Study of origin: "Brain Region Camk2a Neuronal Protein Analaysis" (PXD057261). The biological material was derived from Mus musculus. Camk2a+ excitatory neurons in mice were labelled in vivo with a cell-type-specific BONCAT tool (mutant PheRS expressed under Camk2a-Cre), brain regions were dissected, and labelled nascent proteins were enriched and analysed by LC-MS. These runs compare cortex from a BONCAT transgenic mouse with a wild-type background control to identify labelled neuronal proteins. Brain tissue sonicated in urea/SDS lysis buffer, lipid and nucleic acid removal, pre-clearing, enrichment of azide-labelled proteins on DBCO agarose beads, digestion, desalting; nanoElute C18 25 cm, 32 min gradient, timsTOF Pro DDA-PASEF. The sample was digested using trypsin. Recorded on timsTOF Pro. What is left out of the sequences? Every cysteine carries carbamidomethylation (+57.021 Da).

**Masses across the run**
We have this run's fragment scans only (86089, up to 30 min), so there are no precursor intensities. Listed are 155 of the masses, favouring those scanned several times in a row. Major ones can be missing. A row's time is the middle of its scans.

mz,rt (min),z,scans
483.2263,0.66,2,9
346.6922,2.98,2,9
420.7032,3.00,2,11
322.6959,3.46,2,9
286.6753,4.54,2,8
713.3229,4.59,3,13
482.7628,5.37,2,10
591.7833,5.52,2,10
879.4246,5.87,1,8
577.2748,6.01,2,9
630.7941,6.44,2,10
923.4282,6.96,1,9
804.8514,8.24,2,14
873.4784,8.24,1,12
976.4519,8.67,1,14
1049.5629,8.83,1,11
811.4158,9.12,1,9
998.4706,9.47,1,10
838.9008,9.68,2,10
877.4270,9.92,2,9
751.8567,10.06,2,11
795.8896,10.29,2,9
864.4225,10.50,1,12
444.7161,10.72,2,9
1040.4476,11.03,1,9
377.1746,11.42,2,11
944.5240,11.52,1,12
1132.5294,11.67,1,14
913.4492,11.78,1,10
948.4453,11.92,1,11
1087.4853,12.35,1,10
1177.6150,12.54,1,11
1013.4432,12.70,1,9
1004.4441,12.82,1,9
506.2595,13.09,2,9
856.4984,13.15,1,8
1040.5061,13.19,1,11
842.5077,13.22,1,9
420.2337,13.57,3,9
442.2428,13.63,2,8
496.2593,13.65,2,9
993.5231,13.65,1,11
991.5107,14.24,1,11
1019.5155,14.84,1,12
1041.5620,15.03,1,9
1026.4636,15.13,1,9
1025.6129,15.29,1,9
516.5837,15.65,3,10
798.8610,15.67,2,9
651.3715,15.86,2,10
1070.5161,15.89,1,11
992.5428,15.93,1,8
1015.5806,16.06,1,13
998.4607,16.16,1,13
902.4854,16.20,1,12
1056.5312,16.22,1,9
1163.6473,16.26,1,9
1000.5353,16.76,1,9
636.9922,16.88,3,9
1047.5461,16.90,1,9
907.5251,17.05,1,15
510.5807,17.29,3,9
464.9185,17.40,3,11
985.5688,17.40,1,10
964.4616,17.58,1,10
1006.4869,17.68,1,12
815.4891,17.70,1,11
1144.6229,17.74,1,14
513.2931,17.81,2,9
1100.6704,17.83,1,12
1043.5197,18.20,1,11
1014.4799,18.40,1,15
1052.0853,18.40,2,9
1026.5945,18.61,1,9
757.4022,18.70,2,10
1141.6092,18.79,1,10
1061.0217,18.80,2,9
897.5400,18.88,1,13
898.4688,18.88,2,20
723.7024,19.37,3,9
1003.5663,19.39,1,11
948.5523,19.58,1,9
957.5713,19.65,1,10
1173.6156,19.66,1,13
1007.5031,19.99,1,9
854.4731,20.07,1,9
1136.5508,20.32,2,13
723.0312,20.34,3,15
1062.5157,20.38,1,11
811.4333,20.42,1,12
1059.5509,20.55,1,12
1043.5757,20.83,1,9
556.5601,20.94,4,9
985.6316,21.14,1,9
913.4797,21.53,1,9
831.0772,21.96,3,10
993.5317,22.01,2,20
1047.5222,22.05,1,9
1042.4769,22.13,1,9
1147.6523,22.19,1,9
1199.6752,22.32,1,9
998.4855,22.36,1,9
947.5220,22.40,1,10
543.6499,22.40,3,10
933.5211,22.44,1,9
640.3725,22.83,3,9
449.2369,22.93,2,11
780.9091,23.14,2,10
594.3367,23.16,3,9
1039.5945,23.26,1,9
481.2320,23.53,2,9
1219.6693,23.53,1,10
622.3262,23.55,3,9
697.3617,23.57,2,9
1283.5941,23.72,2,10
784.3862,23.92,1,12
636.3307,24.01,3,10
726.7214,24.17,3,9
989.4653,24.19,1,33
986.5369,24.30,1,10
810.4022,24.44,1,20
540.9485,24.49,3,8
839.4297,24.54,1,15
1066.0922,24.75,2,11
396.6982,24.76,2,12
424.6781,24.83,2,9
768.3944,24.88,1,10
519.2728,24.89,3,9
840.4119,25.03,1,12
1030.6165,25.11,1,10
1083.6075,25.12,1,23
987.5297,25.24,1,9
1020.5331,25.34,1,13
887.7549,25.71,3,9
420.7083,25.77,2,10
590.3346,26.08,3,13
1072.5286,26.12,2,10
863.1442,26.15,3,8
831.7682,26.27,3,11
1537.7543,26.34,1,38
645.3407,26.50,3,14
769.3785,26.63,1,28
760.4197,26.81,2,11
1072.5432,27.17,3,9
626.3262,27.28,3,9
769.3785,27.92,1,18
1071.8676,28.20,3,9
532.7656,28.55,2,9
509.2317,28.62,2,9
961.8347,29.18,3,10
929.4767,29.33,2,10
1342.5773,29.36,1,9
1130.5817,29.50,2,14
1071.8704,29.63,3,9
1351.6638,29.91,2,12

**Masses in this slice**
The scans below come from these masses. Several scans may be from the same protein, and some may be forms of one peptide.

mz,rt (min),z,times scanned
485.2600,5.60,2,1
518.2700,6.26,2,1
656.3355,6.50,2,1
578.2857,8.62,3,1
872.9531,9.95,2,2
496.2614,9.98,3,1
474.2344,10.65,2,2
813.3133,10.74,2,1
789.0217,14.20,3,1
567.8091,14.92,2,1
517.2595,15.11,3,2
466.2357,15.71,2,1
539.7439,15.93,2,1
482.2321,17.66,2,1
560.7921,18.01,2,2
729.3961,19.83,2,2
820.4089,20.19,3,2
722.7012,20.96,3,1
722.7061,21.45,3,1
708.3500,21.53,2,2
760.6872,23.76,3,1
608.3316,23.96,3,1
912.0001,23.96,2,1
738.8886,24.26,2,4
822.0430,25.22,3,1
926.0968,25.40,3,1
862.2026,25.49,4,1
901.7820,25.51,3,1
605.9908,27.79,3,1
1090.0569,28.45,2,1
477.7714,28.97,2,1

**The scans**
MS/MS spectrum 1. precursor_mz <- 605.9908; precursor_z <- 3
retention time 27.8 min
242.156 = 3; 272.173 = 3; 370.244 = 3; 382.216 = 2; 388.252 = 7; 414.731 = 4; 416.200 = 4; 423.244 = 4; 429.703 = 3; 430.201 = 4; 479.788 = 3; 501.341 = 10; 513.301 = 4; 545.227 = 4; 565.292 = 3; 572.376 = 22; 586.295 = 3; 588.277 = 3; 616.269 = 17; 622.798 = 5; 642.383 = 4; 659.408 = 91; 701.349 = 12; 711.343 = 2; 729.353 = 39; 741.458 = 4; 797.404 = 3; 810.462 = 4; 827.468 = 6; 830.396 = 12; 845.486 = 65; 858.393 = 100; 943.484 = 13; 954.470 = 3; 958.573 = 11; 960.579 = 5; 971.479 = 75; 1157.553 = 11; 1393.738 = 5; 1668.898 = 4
Possible identities: {"SGDREALELWSALQLK": 0.99}
Ion assignments:
| m/z | ion |
|---|---|
| 388.252 | y3+ |
| 501.341 | y4+ |
| 572.376 | y5+ |
| 659.408 | y6+ |
| 845.486 | y7+ |
| 423.244 | y7++ |
| 958.573 | y8+ |
| 479.788 | y8++ |
| 545.227 | b5+ |
| 616.269 | b6+ |
| 729.353 | b7+ |
| 858.393 | b8+ |
| 429.703 | b8++ |
| 971.479 | b9+ |
| 1157.553 | b10+ |
| 622.798 | b11++ |
| 370.244 | y3-H2O+ |
| 642.383 | y6-NH3+ |
| 827.468 | y7-H2O+ |
| 414.731 | y7-NH3++ |
| 711.343 | b7-H2O+ |
| 588.277 | a6+ |
| 830.396 | a8+ |
| 943.484 | a9+ |

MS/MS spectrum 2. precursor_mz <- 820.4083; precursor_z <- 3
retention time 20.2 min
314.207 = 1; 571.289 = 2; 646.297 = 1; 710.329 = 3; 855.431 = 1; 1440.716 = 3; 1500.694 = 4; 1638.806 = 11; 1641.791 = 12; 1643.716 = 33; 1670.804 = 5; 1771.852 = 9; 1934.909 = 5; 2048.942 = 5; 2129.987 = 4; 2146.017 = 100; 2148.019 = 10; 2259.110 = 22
Possible identities: {"SLLPNYTTEGERLEEGVAGGPNR": 0.90}
Ion assignments:
| m/z | ion |
|---|---|
| 571.289 | y6+ |
| 1440.716 | y14+ |
| 1670.804 | y16+ |
| 1771.852 | y17+ |
| 1934.909 | y18+ |
| 2048.942 | y19+ |
| 2146.017 | y20+ |
| 2259.110 | y21+ |
| 314.207 | b3+ |

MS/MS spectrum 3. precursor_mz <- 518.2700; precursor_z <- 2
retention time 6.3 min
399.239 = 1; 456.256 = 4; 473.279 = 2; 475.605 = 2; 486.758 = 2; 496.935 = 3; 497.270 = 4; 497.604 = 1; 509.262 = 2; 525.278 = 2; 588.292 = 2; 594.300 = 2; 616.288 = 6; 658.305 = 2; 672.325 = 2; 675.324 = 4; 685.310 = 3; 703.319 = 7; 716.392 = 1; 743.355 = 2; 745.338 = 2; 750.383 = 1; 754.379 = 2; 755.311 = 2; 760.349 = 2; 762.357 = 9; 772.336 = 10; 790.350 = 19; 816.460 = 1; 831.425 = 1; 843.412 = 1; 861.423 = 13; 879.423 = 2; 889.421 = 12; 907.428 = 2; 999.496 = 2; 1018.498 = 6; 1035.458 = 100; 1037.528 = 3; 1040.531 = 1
Possible identities: {"RELGCSSVK": 0.99}
Ion assignments:
| m/z | ion |
|---|---|
| 750.383 | y7+ |
| 879.423 | y8+ |
| 399.239 | b3+ |
| 456.256 | b4+ |
| 616.288 | b5+ |
| 703.319 | b6+ |
| 790.350 | b7+ |
| 889.421 | b8+ |
| 861.423 | y8-H2O+ |
| 685.310 | b6-H2O+ |
| 772.336 | b7-H2O+ |
| 588.292 | a5+ |
| 675.324 | a6+ |
| 762.357 | a7+ |
| 509.262 | precursor-H2O++ |

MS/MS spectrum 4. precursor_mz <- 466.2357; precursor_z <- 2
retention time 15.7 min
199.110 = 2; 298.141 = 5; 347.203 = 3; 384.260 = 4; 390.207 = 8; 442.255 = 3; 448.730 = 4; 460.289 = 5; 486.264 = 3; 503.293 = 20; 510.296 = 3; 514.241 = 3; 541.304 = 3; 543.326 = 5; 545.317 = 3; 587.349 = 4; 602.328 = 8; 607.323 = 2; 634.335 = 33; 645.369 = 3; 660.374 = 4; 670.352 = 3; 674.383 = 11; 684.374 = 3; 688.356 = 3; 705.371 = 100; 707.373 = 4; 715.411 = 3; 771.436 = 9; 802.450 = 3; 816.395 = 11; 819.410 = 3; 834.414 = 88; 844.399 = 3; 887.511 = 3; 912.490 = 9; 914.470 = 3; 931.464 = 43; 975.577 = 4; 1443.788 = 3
Possible identities: {"PEAMLQSR": 0.99}
Ion assignments:
| m/z | ion |
|---|---|
| 390.207 | y3+ |
| 503.293 | y4+ |
| 634.335 | y5+ |
| 705.371 | y6+ |
| 834.414 | y7+ |
| 298.141 | b3+ |
| 486.264 | y4-NH3+ |
| 199.110 | a2+ |
| 931.464 | precursor+ |

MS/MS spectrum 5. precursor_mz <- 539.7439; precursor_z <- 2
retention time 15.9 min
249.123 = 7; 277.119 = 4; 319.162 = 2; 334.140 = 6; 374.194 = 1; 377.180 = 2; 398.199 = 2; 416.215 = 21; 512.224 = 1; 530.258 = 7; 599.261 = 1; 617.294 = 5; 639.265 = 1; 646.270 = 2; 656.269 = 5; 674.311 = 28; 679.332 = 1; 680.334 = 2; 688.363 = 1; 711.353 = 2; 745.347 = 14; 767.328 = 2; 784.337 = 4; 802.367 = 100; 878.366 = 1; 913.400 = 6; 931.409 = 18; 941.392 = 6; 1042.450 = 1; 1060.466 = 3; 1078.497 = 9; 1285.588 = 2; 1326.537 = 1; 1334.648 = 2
Possible identities: {"FEGAGSNPGDK": 0.99}
Ion assignments:
| m/z | ion |
|---|---|
| 319.162 | y3+ |
| 416.215 | y4+ |
| 530.258 | y5+ |
| 617.294 | y6+ |
| 674.311 | y7+ |
| 745.347 | y8+ |
| 802.367 | y9+ |
| 931.409 | y10+ |
| 277.119 | b2+ |
| 334.140 | b3+ |
| 913.400 | y10-H2O+ |
| 249.123 | a2+ |

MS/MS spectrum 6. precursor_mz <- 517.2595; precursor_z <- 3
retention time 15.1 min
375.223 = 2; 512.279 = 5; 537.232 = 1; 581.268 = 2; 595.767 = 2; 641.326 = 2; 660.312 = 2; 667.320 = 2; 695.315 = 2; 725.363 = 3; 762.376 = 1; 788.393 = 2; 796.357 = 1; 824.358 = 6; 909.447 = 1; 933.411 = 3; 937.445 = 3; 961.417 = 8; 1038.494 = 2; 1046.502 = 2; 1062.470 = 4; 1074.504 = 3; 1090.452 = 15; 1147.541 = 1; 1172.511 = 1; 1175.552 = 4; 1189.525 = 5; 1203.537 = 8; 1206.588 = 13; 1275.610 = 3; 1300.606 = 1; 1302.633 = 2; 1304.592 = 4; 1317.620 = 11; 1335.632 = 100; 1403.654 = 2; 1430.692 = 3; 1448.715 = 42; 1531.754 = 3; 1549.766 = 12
Possible identities: {"TLEDRFFEHEVK": 0.99}
Ion assignments:
| m/z | ion |
|---|---|
| 375.223 | y3+ |
| 512.279 | y4+ |
| 641.326 | y5+ |
| 788.393 | y6+ |
| 1206.588 | y9+ |
| 1335.632 | y10+ |
| 1448.715 | y11+ |
| 762.376 | b6+ |
| 909.447 | b7+ |
| 1038.494 | b8+ |
| 1175.552 | b9+ |
| 1304.592 | b10+ |
| 1403.654 | b11+ |
| 1317.620 | y10-H2O+ |
| 1430.692 | y11-H2O+ |
| 1549.766 | precursor+ |

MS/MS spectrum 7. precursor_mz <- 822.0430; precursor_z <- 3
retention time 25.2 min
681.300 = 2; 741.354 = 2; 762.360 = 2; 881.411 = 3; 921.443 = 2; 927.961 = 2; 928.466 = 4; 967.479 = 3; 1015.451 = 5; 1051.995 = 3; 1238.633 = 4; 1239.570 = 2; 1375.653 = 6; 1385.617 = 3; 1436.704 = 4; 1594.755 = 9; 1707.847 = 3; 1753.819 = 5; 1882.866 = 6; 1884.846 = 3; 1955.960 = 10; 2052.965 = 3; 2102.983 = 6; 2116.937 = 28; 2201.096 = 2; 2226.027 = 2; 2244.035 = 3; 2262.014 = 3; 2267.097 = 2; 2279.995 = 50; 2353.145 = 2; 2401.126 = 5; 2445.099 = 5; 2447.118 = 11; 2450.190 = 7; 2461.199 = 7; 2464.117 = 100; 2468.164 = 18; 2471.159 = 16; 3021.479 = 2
Possible identities: {"ALYSM[+15.9949]ECAFHPLFSLTSGTCR": 0.99}
Ion assignments:
| m/z | ion |
|---|---|
| 681.300 | y6+ |
| 881.411 | y8+ |
| 1238.633 | y11+ |
| 1753.819 | y15+ |
| 1882.866 | y16+ |
| 1015.451 | y17++ |
| 2116.937 | y18+ |
| 2279.995 | y19+ |
| 1884.846 | b16+ |
| 2262.014 | y19-H2O+ |
| 2464.117 | precursor+ |

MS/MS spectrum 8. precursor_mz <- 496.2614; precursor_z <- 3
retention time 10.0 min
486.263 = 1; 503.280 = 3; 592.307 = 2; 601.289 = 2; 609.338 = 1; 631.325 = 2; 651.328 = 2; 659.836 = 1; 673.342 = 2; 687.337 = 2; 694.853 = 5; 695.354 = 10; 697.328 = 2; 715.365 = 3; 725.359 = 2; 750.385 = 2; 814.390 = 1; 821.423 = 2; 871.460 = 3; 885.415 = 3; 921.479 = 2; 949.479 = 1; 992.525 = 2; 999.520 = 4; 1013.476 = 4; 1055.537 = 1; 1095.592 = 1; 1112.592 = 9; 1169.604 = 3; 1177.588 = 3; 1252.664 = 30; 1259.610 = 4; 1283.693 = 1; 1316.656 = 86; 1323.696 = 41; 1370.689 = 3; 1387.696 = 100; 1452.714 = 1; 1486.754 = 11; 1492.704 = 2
Possible identities: {"VAGM[+15.9949]LQRPDQLDK": 0.99}
Ion assignments:
| m/z | ion |
|---|---|
| 503.280 | y4+ |
| 715.365 | y6+ |
| 871.460 | y7+ |
| 999.520 | y8+ |
| 1112.592 | y9+ |
| 1316.656 | y11+ |
| 1387.696 | y12+ |
| 1252.664 | y11-CH4SO+ |
| 1323.696 | y12-CH4SO+ |
| 1486.754 | precursor+ |

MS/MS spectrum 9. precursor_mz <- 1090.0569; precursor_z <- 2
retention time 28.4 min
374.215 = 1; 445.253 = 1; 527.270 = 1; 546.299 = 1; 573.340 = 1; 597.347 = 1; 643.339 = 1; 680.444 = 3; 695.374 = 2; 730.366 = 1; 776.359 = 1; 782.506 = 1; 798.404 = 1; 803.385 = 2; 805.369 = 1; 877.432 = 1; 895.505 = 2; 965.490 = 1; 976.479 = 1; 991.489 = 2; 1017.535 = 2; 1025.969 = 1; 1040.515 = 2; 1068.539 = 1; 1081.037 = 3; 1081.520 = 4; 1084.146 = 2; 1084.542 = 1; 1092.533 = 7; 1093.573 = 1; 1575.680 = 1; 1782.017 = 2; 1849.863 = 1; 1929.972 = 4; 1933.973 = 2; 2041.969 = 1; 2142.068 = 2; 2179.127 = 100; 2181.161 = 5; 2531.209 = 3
Possible identities: {"AQINSFDSLWGETALTAAAGR": 0.90}
Ion assignments:
| m/z | ion |
|---|---|
| 374.215 | y4+ |
| 445.253 | y5+ |
| 546.299 | y6+ |
| 1017.535 | y11+ |
| 776.359 | b7+ |
| 976.479 | b9+ |
| 1849.863 | y18-NH3+ |
| 1081.037 | precursor-H2O++ |

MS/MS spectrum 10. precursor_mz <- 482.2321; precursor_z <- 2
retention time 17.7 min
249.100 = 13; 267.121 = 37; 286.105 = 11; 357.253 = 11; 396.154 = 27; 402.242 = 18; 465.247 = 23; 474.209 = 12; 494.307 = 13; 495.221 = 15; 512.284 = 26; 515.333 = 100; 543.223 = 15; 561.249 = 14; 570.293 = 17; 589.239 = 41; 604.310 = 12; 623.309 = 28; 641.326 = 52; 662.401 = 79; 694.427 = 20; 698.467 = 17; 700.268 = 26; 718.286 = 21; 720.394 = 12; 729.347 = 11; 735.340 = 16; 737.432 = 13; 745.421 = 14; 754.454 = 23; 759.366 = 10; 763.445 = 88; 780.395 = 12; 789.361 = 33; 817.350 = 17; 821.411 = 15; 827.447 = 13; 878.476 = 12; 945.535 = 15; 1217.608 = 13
Compared with scan 6, this peptide measures about 586.31 Da lighter. Shared peaks include that scan's y4+ and y5+. Shifted by that mass: that scan's b9+ to 589.239 (b4+ here), b10+ to 718.286 (b5+ here), b11+ to 817.350 (b6+ here).
Possible identities: {"[+27.9949]-FFEHEVK": 0.75}
Ion assignments:
| m/z | ion |
|---|---|
| 512.284 | y4+ |
| 641.326 | y5+ |
| 589.239 | b4+ |
| 718.286 | b5+ |
| 817.350 | b6+ |
| 623.309 | y5-H2O+ |
| 700.268 | b5-H2O+ |
| 561.249 | a4+ |
| 789.361 | a6+ |
| 396.154 | internal EHE |
| 495.221 | internal EHEV |
| 543.223 | internal FEHE |

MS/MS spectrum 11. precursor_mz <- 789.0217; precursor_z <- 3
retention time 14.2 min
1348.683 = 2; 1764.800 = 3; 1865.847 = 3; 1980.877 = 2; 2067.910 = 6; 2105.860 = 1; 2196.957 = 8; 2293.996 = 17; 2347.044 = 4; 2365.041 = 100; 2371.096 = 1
Possible identities: {"APESDTGDEDQDQERDAVFLK": 0.90}
Ion assignments:
| m/z | ion |
|---|---|
| 1348.683 | y11+ |
| 1764.800 | y15+ |
| 1865.847 | y16+ |
| 1980.877 | y17+ |
| 2067.910 | y18+ |
| 2196.957 | y19+ |
| 2293.996 | y20+ |
| 2105.860 | b19+ |
| 2365.041 | precursor+ |

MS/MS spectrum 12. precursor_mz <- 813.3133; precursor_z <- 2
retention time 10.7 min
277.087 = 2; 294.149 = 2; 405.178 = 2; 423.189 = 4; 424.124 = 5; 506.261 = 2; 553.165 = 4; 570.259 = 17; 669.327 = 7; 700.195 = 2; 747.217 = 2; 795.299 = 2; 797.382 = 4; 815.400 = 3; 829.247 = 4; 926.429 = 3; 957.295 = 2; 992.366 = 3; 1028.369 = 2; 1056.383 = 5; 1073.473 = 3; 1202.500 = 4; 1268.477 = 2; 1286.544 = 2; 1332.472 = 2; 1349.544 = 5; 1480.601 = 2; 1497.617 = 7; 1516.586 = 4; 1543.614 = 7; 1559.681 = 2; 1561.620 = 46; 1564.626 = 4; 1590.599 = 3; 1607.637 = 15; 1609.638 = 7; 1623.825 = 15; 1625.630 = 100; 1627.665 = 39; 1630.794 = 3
Possible identities: unassigned

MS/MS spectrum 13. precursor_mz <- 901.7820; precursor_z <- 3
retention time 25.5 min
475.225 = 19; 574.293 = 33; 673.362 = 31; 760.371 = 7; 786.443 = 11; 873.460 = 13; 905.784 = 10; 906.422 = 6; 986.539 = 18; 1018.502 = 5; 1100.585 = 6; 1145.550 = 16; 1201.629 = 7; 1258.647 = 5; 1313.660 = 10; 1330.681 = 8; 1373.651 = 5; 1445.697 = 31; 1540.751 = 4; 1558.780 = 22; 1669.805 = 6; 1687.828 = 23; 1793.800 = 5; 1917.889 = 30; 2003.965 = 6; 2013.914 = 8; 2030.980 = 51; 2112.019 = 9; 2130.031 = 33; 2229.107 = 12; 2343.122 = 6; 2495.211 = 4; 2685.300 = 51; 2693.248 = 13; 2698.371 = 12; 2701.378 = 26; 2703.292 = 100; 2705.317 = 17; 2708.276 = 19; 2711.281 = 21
Possible identities: {"VNNRFELINTEDLEDDLVVNGER": 0.99}
Ion assignments:
| m/z | ion |
|---|---|
| 475.225 | y4+ |
| 574.293 | y5+ |
| 673.362 | y6+ |
| 786.443 | y7+ |
| 1145.550 | y10+ |
| 1373.651 | y12+ |
| 760.371 | b6+ |
| 873.460 | b7+ |
| 986.539 | b8+ |
| 1100.585 | b9+ |
| 1201.629 | b10+ |
| 1330.681 | b11+ |
| 1445.697 | b12+ |
| 1558.780 | b13+ |
| 1687.828 | b14+ |
| 1917.889 | b16+ |
| 2030.980 | b17+ |
| 2130.031 | b18+ |
| 2229.107 | b19+ |
| 2343.122 | b20+ |
| 1313.660 | b11-NH3+ |
| 1669.805 | b14-H2O+ |
| 2013.914 | b17-NH3+ |
| 2112.019 | b18-H2O+ |

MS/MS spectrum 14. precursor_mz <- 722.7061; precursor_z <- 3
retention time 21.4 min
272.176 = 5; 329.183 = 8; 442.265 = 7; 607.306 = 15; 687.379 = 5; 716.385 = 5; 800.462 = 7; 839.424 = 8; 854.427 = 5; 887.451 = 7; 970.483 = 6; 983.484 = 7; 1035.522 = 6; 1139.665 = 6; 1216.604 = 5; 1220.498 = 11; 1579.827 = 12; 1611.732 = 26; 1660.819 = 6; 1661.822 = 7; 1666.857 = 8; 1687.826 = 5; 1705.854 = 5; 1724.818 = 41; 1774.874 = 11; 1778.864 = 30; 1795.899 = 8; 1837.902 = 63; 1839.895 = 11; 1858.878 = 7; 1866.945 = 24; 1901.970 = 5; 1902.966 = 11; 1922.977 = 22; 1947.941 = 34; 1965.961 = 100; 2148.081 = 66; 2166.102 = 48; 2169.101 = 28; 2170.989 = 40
Possible identities: none found

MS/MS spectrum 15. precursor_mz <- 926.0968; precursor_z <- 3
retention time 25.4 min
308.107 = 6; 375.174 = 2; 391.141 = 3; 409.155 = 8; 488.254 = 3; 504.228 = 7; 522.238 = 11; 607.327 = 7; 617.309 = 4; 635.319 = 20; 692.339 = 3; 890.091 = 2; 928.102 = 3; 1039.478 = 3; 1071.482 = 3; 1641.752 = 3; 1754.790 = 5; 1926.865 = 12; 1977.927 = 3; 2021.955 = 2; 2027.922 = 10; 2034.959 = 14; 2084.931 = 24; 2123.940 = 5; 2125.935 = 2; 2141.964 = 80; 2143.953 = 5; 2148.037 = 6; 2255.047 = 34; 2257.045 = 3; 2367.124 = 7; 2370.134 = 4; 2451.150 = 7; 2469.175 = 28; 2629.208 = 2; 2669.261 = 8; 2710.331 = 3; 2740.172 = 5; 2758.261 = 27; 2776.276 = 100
Possible identities: {"FCTLLGGTTADAM[+15.9949]CP[+15.9949]ILEFEADRR": 0.30}
Ion assignments:
| m/z | ion |
|---|---|
| 1754.790 | y14+ |
| 1926.865 | y16+ |
| 2027.922 | y17+ |
| 2084.931 | y18+ |
| 2141.964 | y19+ |
| 1071.482 | y19++ |
| 2255.047 | y20+ |
| 2469.175 | y22+ |
| 2629.208 | y23+ |
| 308.107 | b2+ |
| 409.155 | b3+ |
| 522.238 | b4+ |
| 635.319 | b5+ |
| 692.339 | b6+ |
| 2123.940 | y19-H2O+ |
| 1039.478 | y19-CH4SO++ |
| 2451.150 | y22-H2O+ |
| 391.141 | b3-H2O+ |
| 504.228 | b4-H2O+ |
| 617.309 | b5-H2O+ |
| 607.327 | a5+ |
| 2776.276 | precursor+ |
| 488.254 | internal CTLL |

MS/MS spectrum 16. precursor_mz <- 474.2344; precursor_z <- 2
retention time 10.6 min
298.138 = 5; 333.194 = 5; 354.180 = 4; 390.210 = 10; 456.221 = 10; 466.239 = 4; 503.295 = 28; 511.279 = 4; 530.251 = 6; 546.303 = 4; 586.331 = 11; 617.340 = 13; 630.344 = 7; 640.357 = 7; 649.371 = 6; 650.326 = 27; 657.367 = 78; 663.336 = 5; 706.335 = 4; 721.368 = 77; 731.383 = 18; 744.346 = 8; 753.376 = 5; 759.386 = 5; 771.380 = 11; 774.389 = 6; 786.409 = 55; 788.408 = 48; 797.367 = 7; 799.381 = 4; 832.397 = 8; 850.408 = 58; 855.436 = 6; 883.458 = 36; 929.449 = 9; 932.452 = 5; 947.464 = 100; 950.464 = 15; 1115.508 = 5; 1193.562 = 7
Relative to scan 4, the neutral mass is about 16.00 Da heavier. Recurring here: that scan's b3+, y3+ and y4+. Moved by the same mass: that scan's y5+ to 650.326, y6+ to 721.368, y7+ to 850.408.
Possible identities: {"PEAM[+15.9949]LQSR": 0.99}
Ion assignments:
| m/z | ion |
|---|---|
| 390.210 | y3+ |
| 503.295 | y4+ |
| 650.326 | y5+ |
| 721.368 | y6+ |
| 850.408 | y7+ |
| 298.138 | b3+ |
| 586.331 | y5-CH4SO+ |
| 657.367 | y6-CH4SO+ |
| 786.409 | y7-CH4SO+ |
| 832.397 | y7-H2O+ |
| 947.464 | precursor+ |

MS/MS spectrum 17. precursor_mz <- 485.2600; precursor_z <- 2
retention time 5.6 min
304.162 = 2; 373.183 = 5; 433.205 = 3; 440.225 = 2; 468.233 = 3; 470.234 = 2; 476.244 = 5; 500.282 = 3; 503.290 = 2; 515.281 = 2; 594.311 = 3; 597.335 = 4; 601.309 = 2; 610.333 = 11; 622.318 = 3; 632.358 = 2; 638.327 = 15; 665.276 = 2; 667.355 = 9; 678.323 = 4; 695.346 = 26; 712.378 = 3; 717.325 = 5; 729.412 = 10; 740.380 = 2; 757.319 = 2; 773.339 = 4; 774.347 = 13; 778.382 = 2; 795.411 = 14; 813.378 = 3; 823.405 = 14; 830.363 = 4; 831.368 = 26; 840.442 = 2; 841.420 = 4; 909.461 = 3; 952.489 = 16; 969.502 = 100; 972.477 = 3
Possible identities: {"RESPPAGQK": 0.99}
Ion assignments:
| m/z | ion |
|---|---|
| 500.282 | y5+ |
| 597.335 | y6+ |
| 373.183 | b3+ |
| 470.234 | b4+ |
| 638.327 | b6+ |
| 695.346 | b7+ |
| 823.405 | b8+ |
| 678.323 | b7-NH3+ |
| 610.333 | a6+ |
| 667.355 | a7+ |
| 795.411 | a8+ |

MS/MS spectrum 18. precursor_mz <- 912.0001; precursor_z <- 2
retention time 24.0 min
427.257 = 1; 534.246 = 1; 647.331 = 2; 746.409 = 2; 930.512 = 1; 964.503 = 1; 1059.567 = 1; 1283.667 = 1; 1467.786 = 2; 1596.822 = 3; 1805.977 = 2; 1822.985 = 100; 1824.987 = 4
Possible identities: {"LIEALSHEAIVLAACGR": 0.90}
Ion assignments:
| m/z | ion |
|---|---|
| 534.246 | y5+ |
| 647.331 | y6+ |
| 746.409 | y7+ |
| 930.512 | y9+ |
| 1059.567 | y10+ |
| 1283.667 | y12+ |
| 1467.786 | y14+ |
| 1596.822 | y15+ |
| 427.257 | b4+ |
| 964.503 | b9+ |
| 1822.985 | precursor+ |

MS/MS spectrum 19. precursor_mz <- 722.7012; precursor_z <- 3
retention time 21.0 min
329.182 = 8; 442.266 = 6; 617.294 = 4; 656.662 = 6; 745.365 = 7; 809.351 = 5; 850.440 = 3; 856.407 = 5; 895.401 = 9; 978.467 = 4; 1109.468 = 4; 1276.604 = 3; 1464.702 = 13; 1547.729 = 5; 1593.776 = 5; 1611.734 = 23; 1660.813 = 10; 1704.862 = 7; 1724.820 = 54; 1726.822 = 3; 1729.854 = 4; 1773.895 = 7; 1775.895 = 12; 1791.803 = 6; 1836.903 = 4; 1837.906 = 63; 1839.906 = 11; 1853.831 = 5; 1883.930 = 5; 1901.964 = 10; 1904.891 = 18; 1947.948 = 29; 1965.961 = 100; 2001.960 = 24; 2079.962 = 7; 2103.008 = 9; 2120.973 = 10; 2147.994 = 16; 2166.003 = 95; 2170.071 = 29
Possible identities: {"SLQLLM[+15.9949]DRVDEM[+15.9949]SQDIIK": 0.90}
Ion assignments:
| m/z | ion |
|---|---|
| 850.440 | y7+ |
| 1464.702 | y12+ |
| 1611.734 | y13+ |
| 1724.820 | y14+ |
| 1837.906 | y15+ |
| 1965.961 | y16+ |
| 329.182 | b3+ |
| 442.266 | b4+ |
| 1547.729 | y13-CH4SO+ |
| 1660.813 | y14-CH4SO+ |
| 1773.895 | y15-CH4SO+ |
| 1901.964 | y16-CH4SO+ |
| 1947.948 | y16-H2O+ |
| 2001.960 | b17-H2O+ |

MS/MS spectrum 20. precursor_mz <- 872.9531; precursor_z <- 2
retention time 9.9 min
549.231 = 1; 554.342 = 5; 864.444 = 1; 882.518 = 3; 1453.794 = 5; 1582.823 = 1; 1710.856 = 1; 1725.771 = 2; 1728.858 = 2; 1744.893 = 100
Possible identities: {"YQQETNVSQLPGRPK": 0.90}
Ion assignments:
| m/z | ion |
|---|---|
| 554.342 | y5+ |
| 882.518 | y8+ |
| 1453.794 | y13+ |
| 549.231 | b4+ |
| 864.444 | precursor-NH3++ |
| 1744.893 | precursor+ |

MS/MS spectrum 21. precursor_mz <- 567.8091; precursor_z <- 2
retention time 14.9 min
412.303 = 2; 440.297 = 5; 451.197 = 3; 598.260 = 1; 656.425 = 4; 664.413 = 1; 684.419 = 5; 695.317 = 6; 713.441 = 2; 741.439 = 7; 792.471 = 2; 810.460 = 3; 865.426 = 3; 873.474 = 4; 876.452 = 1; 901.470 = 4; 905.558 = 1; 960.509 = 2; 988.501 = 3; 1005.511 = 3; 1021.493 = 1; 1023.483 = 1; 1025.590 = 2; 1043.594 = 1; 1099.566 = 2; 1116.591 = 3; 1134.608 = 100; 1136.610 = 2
Possible identities: {"LRGLPFGCSK": 0.99}
Ion assignments:
| m/z | ion |
|---|---|
| 451.197 | y4+ |
| 598.260 | y5+ |
| 695.317 | y6+ |
| 865.426 | y8+ |
| 440.297 | b4+ |
| 684.419 | b6+ |
| 741.439 | b7+ |
| 901.470 | b8+ |
| 988.501 | b9+ |
| 412.303 | a4+ |
| 656.425 | a6+ |
| 713.441 | a7+ |
| 873.474 | a8+ |
| 960.509 | a9+ |
| 1134.608 | precursor+ |

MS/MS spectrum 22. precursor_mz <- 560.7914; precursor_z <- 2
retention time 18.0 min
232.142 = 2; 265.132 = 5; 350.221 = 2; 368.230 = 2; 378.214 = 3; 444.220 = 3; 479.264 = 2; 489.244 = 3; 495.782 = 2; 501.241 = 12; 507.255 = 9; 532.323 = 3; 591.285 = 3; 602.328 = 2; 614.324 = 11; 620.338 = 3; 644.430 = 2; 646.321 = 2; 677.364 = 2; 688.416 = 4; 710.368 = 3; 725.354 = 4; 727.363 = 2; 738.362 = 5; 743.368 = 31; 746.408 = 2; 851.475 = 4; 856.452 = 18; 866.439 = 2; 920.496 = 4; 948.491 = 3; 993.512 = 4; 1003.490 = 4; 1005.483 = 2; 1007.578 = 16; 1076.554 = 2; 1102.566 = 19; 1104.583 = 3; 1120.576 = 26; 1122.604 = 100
Possible identities: {"[+27.9949]-VHIEIGPDGR": 0.85}
Ion assignments:
| m/z | ion |
|---|---|
| 232.142 | y2+ |
| 444.220 | y4+ |
| 501.241 | y5+ |
| 614.324 | y6+ |
| 743.368 | y7+ |
| 856.452 | y8+ |
| 993.512 | y9+ |
| 265.132 | b2+ |
| 378.214 | b3+ |
| 507.255 | b4+ |
| 620.338 | b5+ |
| 677.364 | b6+ |
| 725.354 | y7-H2O+ |
| 489.244 | b4-H2O+ |
| 602.328 | b5-H2O+ |
| 350.221 | a3+ |
| 479.264 | a4+ |
| 1120.576 | precursor+ |

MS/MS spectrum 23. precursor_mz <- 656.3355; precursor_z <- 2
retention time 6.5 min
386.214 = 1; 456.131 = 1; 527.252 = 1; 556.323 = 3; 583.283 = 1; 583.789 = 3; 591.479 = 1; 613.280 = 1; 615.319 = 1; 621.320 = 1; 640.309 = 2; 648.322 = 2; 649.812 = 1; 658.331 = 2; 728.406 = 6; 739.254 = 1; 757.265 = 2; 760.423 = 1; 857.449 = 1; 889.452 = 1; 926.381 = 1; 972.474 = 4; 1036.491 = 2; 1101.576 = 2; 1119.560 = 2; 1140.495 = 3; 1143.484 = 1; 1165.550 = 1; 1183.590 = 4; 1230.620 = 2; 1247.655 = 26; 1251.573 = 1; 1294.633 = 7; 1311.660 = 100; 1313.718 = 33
Possible identities: {"KFM[+15.9949]EENEKLK": 0.90}
Ion assignments:
| m/z | ion |
|---|---|
| 760.423 | y6+ |
| 889.452 | y7+ |
| 1036.491 | y8+ |
| 1183.590 | y9+ |
| 1165.550 | b9+ |
| 583.283 | b9++ |
| 1119.560 | y9-CH4SO+ |
| 1311.660 | precursor+ |

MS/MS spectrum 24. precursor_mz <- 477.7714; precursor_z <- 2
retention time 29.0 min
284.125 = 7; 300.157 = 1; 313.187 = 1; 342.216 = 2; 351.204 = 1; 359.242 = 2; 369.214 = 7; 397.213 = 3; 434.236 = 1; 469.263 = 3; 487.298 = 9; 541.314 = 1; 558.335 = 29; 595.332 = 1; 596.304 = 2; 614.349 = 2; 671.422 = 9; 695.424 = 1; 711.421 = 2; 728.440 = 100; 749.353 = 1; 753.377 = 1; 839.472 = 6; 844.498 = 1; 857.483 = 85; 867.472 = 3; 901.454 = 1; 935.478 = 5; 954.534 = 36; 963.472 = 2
Possible identities: {"PEGLAQLAR": 0.99}
Ion assignments:
| m/z | ion |
|---|---|
| 359.242 | y3+ |
| 487.298 | y4+ |
| 558.335 | y5+ |
| 671.422 | y6+ |
| 728.440 | y7+ |
| 857.483 | y8+ |
| 284.125 | b3+ |
| 397.213 | b4+ |
| 596.304 | b6+ |
| 342.216 | y3-NH3+ |
| 541.314 | y5-NH3+ |
| 711.421 | y7-NH3+ |
| 839.472 | y8-H2O+ |
| 369.214 | a4+ |
| 469.263 | precursor-NH3++ |
| 954.534 | precursor+ |
| 300.157 | internal EGL |
| 313.187 | internal LAQ |

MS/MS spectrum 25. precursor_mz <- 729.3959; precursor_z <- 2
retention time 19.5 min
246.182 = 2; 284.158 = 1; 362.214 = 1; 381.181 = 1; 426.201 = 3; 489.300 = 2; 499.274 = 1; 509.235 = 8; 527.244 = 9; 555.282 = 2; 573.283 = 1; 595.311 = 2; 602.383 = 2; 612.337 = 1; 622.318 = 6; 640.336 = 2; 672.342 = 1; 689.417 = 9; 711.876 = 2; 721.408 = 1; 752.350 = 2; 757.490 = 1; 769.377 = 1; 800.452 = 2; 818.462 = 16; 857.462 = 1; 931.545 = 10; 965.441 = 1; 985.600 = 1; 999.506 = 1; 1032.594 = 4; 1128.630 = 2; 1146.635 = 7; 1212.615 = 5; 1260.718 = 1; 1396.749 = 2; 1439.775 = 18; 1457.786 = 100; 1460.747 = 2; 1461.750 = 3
Possible identities: {"[-17.0265]-QSINTIESLKDVK": 0.99}
Ion assignments:
| m/z | ion |
|---|---|
| 246.182 | y2+ |
| 489.300 | y4+ |
| 602.383 | y5+ |
| 689.417 | y6+ |
| 818.462 | y7+ |
| 931.545 | y8+ |
| 1032.594 | y9+ |
| 1146.635 | y10+ |
| 426.201 | b4+ |
| 527.244 | b5+ |
| 640.336 | b6+ |
| 769.377 | b7+ |
| 1212.615 | b11+ |
| 800.452 | y7-H2O+ |
| 1128.630 | y10-H2O+ |
| 509.235 | b5-H2O+ |
| 622.318 | b6-H2O+ |
| 752.350 | b7-NH3+ |
| 284.158 | a3+ |
| 612.337 | a6+ |
| 1457.786 | precursor+ |

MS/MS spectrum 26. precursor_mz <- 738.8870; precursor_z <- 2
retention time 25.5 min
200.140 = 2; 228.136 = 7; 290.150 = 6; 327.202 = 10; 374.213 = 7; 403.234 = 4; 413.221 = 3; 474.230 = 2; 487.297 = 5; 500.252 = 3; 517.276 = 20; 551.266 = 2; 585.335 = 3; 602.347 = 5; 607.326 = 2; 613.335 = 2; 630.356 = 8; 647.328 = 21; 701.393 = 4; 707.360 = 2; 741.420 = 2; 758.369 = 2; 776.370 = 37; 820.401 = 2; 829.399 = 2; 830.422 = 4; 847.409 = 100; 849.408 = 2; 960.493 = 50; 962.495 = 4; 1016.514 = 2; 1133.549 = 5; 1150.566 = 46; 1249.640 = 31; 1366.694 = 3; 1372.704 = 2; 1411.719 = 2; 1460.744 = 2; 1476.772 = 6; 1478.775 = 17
Possible identities: {"NIVW[+3.9949]IAECIAQR": 0.90}
Ion assignments:
| m/z | ion |
|---|---|
| 374.213 | y3+ |
| 487.297 | y4+ |
| 647.328 | y5+ |
| 776.370 | y6+ |
| 847.409 | y7+ |
| 960.493 | y8+ |
| 1150.566 | y9+ |
| 1249.640 | y10+ |
| 228.136 | b2+ |
| 327.202 | b3+ |
| 517.276 | b4+ |
| 630.356 | b5+ |
| 701.393 | b6+ |
| 758.369 | y6-H2O+ |
| 829.399 | y7-H2O+ |
| 1133.549 | y9-NH3+ |
| 500.252 | b4-NH3+ |
| 613.335 | b5-NH3+ |
| 200.140 | a2+ |
| 290.150 | internal VW[+3.9949] |
| 403.234 | internal IVW[+3.9949] |

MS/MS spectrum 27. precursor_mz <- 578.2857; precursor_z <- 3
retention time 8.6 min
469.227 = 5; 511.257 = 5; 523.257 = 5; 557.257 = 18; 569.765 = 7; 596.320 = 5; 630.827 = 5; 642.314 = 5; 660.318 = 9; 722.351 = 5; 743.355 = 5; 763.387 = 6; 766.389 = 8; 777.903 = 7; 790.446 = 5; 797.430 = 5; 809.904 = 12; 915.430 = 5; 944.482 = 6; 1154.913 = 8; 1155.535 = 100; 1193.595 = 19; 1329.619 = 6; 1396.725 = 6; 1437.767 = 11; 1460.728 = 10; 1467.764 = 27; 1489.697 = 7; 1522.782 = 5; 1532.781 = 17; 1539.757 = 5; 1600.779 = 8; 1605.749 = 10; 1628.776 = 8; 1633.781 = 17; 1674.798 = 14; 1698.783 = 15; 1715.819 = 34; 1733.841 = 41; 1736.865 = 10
Possible identities: {"NSAIRPSAFEHTQM[+15.9949]K": 0.99}
Ion assignments:
| m/z | ion |
|---|---|
| 523.257 | y4+ |
| 660.318 | y5+ |
| 1460.728 | y12+ |
| 766.389 | y13++ |
| 809.904 | y14++ |
| 797.430 | b8+ |
| 944.482 | b9+ |
| 596.320 | y5-CH4SO+ |
| 642.314 | y5-H2O+ |
| 1329.619 | y11-H2O+ |
| 722.351 | y12-NH3++ |
| 1467.764 | y13-CH4SO+ |
| 1600.779 | y14-H2O+ |
| 777.903 | y14-CH4SO++ |

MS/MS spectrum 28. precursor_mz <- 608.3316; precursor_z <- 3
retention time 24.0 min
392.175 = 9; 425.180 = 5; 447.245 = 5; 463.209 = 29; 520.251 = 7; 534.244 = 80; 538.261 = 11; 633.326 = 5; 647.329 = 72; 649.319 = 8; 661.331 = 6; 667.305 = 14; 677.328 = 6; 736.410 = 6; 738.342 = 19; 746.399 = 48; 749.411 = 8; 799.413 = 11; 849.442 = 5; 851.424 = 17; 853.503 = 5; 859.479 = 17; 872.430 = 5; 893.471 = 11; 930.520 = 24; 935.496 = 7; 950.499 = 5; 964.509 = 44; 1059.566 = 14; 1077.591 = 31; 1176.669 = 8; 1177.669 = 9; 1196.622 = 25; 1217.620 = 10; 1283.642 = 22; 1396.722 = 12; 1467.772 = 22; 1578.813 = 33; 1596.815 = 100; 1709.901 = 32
Same neutral mass as scan 18, in a different charge state and at about the same time. Shared peaks include scan 18's y5+, y6+, y7+, y9+, y10+, y12+, y14+ and y15+.
Possible identities: {"LIEALSHEAIVLAACGR": 0.99}
Ion assignments:
| m/z | ion |
|---|---|
| 392.175 | y3+ |
| 463.209 | y4+ |
| 534.244 | y5+ |
| 647.329 | y6+ |
| 746.399 | y7+ |
| 859.479 | y8+ |
| 930.520 | y9+ |
| 1059.566 | y10+ |
| 1196.622 | y11+ |
| 1283.642 | y12+ |
| 1396.722 | y13+ |
| 1467.772 | y14+ |
| 1596.815 | y15+ |
| 1709.901 | y16+ |
| 893.471 | b8+ |
| 447.245 | b8++ |
| 964.509 | b9+ |
| 1077.591 | b10+ |
| 1176.669 | b11+ |
| 633.326 | y12-H2O++ |
| 1578.813 | y15-H2O+ |
| 425.180 | internal SHEA |
| 1177.669 | b11+ iso1 |

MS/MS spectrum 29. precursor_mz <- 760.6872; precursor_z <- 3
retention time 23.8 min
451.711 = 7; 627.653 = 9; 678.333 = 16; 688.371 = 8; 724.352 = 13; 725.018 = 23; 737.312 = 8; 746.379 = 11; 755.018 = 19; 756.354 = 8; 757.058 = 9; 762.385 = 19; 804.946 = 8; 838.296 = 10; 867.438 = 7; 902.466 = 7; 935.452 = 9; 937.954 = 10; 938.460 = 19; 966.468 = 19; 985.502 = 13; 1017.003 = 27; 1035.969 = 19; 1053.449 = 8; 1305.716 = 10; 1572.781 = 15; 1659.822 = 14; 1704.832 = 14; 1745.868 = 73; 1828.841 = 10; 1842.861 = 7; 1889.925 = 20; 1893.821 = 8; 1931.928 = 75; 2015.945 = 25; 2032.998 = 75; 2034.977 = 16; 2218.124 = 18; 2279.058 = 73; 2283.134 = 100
Possible identities: {"SCTGESSENGLEDIDRILER": 0.90}
Ion assignments:
| m/z | ion |
|---|---|
| 1745.868 | y15+ |
| 937.954 | y16++ |
| 1931.928 | y17+ |
| 966.468 | y17++ |
| 2032.998 | y18+ |
| 1017.003 | y18++ |
| 678.333 | y18+++ |
| 838.296 | b8+ |
| 1053.449 | b19++ |
| 2015.945 | y18-NH3+ |
| 755.018 | precursor-NH3+++ |
| 938.460 | y16++ iso1 |

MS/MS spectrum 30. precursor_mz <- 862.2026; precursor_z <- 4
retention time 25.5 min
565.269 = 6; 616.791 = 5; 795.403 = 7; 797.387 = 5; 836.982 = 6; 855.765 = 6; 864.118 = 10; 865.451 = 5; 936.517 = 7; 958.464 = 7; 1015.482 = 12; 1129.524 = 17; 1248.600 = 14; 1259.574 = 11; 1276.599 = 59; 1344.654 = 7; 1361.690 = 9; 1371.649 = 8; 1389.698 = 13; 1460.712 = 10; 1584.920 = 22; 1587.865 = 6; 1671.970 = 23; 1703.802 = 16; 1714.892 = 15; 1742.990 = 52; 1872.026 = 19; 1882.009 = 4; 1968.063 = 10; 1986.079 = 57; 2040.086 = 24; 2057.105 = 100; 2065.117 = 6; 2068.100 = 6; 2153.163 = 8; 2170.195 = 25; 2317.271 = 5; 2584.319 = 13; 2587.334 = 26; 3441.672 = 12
Possible identities: {"LHLQSTDYGNFLANEASPLTVSVIDDKLKEK": 0.90}
Ion assignments:
| m/z | ion |
|---|---|
| 1584.920 | y14+ |
| 1671.970 | y15+ |
| 1742.990 | y16+ |
| 1872.026 | y17+ |
| 936.517 | y17++ |
| 1986.079 | y18+ |
| 2057.105 | y19+ |
| 2170.195 | y20+ |
| 2317.271 | y21+ |
| 795.403 | b7+ |
| 958.464 | b8+ |
| 1015.482 | b9+ |
| 1129.524 | b10+ |
| 565.269 | b10++ |
| 1276.599 | b11+ |
| 1389.698 | b12+ |
| 1460.712 | b13+ |
| 1703.802 | b15+ |
| 1968.063 | y18-H2O+ |
| 2040.086 | y19-NH3+ |
| 2153.163 | y20-NH3+ |
| 1259.574 | b11-NH3+ |
| 1371.649 | b12-H2O+ |
| 1248.600 | a11+ |
| 1361.690 | a12+ |

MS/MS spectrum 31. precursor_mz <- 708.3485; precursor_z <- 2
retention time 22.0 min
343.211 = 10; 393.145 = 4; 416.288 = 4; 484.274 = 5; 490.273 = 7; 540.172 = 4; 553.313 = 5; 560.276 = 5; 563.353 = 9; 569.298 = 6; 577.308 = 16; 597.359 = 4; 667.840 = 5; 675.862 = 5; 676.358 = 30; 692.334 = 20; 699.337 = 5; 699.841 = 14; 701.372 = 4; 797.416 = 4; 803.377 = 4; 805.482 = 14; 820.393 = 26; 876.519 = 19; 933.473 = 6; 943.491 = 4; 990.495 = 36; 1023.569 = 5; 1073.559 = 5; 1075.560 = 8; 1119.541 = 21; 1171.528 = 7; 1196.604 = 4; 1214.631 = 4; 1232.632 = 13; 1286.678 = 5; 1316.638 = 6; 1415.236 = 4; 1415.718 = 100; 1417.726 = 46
Possible identities: {"YDNM[+15.9949]AELFAVVK": 0.99}
Ion assignments:
| m/z | ion |
|---|---|
| 416.288 | y4+ |
| 563.353 | y5+ |
| 805.482 | y7+ |
| 876.519 | y8+ |
| 1023.569 | y9+ |
| 569.298 | y10++ |
| 393.145 | b3+ |
| 540.172 | b4+ |
| 699.337 | precursor-H2O++ |
| 699.841 | precursor-NH3++ |
Probable co-eluting peptide: LAIEGLQDSFPAR/2 at m/z 708.88, with y3+ 343.211, b5+ 484.274, y5+ 577.308, b6+ 597.359, y6+ 692.334, y7+ 820.393, y8+ 933.473, y9+ 990.495, y10+ 1119.541, y11+ 1232.632

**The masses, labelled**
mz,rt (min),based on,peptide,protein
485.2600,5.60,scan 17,RESPPAGQK,Rap1gap
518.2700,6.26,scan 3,RELGCSSVK,Fn3krp
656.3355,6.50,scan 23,KFM[+15.9949]EENEKLK,Bcap29
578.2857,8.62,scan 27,NSAIRPSAFEHTQM[+15.9949]K,Bcap29
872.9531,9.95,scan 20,YQQETNVSQLPGRPK,Tanc2
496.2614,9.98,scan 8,VAGM[+15.9949]LQRPDQLDK,Exoc3
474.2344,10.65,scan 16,PEAM[+15.9949]LQSR,Epb41l1
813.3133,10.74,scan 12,not assigned,-
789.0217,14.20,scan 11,APESDTGDEDQDQERDAVFLK,a variant or close relative of Epb41l1
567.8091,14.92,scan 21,LRGLPFGCSK,Hnrnph1 (or a close relative)
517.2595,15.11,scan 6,TLEDRFFEHEVK,Atp6v0d1
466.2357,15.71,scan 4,PEAMLQSR,Epb41l1
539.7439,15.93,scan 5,FEGAGSNPGDK,Atp6v0d1
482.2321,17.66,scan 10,[+27.9949]-FFEHEVK (uncertain),"Atp6v0d1, if the peptide is right"
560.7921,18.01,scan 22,[+27.9949]-VHIEIGPDGR,Hnrnph1 (or a close relative)
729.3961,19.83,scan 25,[-17.0265]-QSINTIESLKDVK,Exoc3
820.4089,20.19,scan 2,SLLPNYTTEGERLEEGVAGGPNR,Tcf25
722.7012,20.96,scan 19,SLQLLM[+15.9949]DRVDEM[+15.9949]SQDIIK,Eif3h
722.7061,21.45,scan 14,not assigned,-
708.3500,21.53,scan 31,YDNM[+15.9949]AELFAVVK,Vps28
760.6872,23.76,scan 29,SCTGESSENGLEDIDRILER,Tcf25
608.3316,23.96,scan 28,LIEALSHEAIVLAACGR,Rcc2
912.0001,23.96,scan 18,LIEALSHEAIVLAACGR,Rcc2
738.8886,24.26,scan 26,NIVW[+3.9949]IAECIAQR,Atp6v0d1
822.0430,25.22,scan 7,ALYSM[+15.9949]ECAFHPLFSLTSGTCR,Tcf25
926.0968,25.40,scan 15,FCTLLGGTTADAM[+15.9949]CP[+15.9949]ILEFEADRR (only a guess),"Atp6v0d1, if the peptide is right"
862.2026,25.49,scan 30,LHLQSTDYGNFLANEASPLTVSVIDDKLKEK,Atp6v0d1
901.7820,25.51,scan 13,VNNRFELINTEDLEDDLVVNGER,Tcf25
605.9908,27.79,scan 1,SGDREALELWSALQLK,Fn3krp
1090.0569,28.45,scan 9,AQINSFDSLWGETALTAAAGR,Tanc2
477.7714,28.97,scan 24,PEGLAQLAR,Atp6v0d1

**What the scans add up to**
- Scans 1 and 3: 2 peptides of Ketosamine-3-kinase (Fn3krp, Q8K274). These scans cover residues 7-15 and 184-199 of its 309 residues.
- Scans 2, 7, 13 and 29: 4 peptides of Ribosome quality control complex subunit TCF25 (Tcf25, Q8R3L2). These scans cover residues 58-80, 137-156, 312-332 and 616-638 of its 676 residues.
- Scans 4, 11 and 16: 2 peptides of Band 4.1-like protein 1 (Epb41l1, Q9Z2H5) or of its close relatives.
- Scans 5, 6, 24, 26 and 30: 5 peptides of V-type proton ATPase subunit d 1 (Atp6v0d1, P51863). These scans cover residues 47-77, 249-257, 278-300 and 328-339 of its 351 residues. Scans 10 and 15 may belong here too.
- Scans 8 and 25: 2 peptides of Exocyst complex component 3 (Exoc3, Q6KAR6). These scans cover residues 26-38 and 98-110 of its 755 residues.
- Scans 9 and 20: 2 peptides of Protein TANC2 (Tanc2, A2A690). These scans cover residues 1024-1044 and 1568-1582 of its 1994 residues.
- Scans 21 and 22: 2 peptides of Heterogeneous nuclear ribonucleoprotein H (Hnrnph1, O35737). These scans cover residues 115-124 and 317-326 of its 449 residues. Each could also come from a close relative.
- Scans 23 and 27: 2 peptides of B-cell receptor-associated protein 29 (Bcap29, Q61334). These scans cover residues 82-96 and 150-159 of its 240 residues.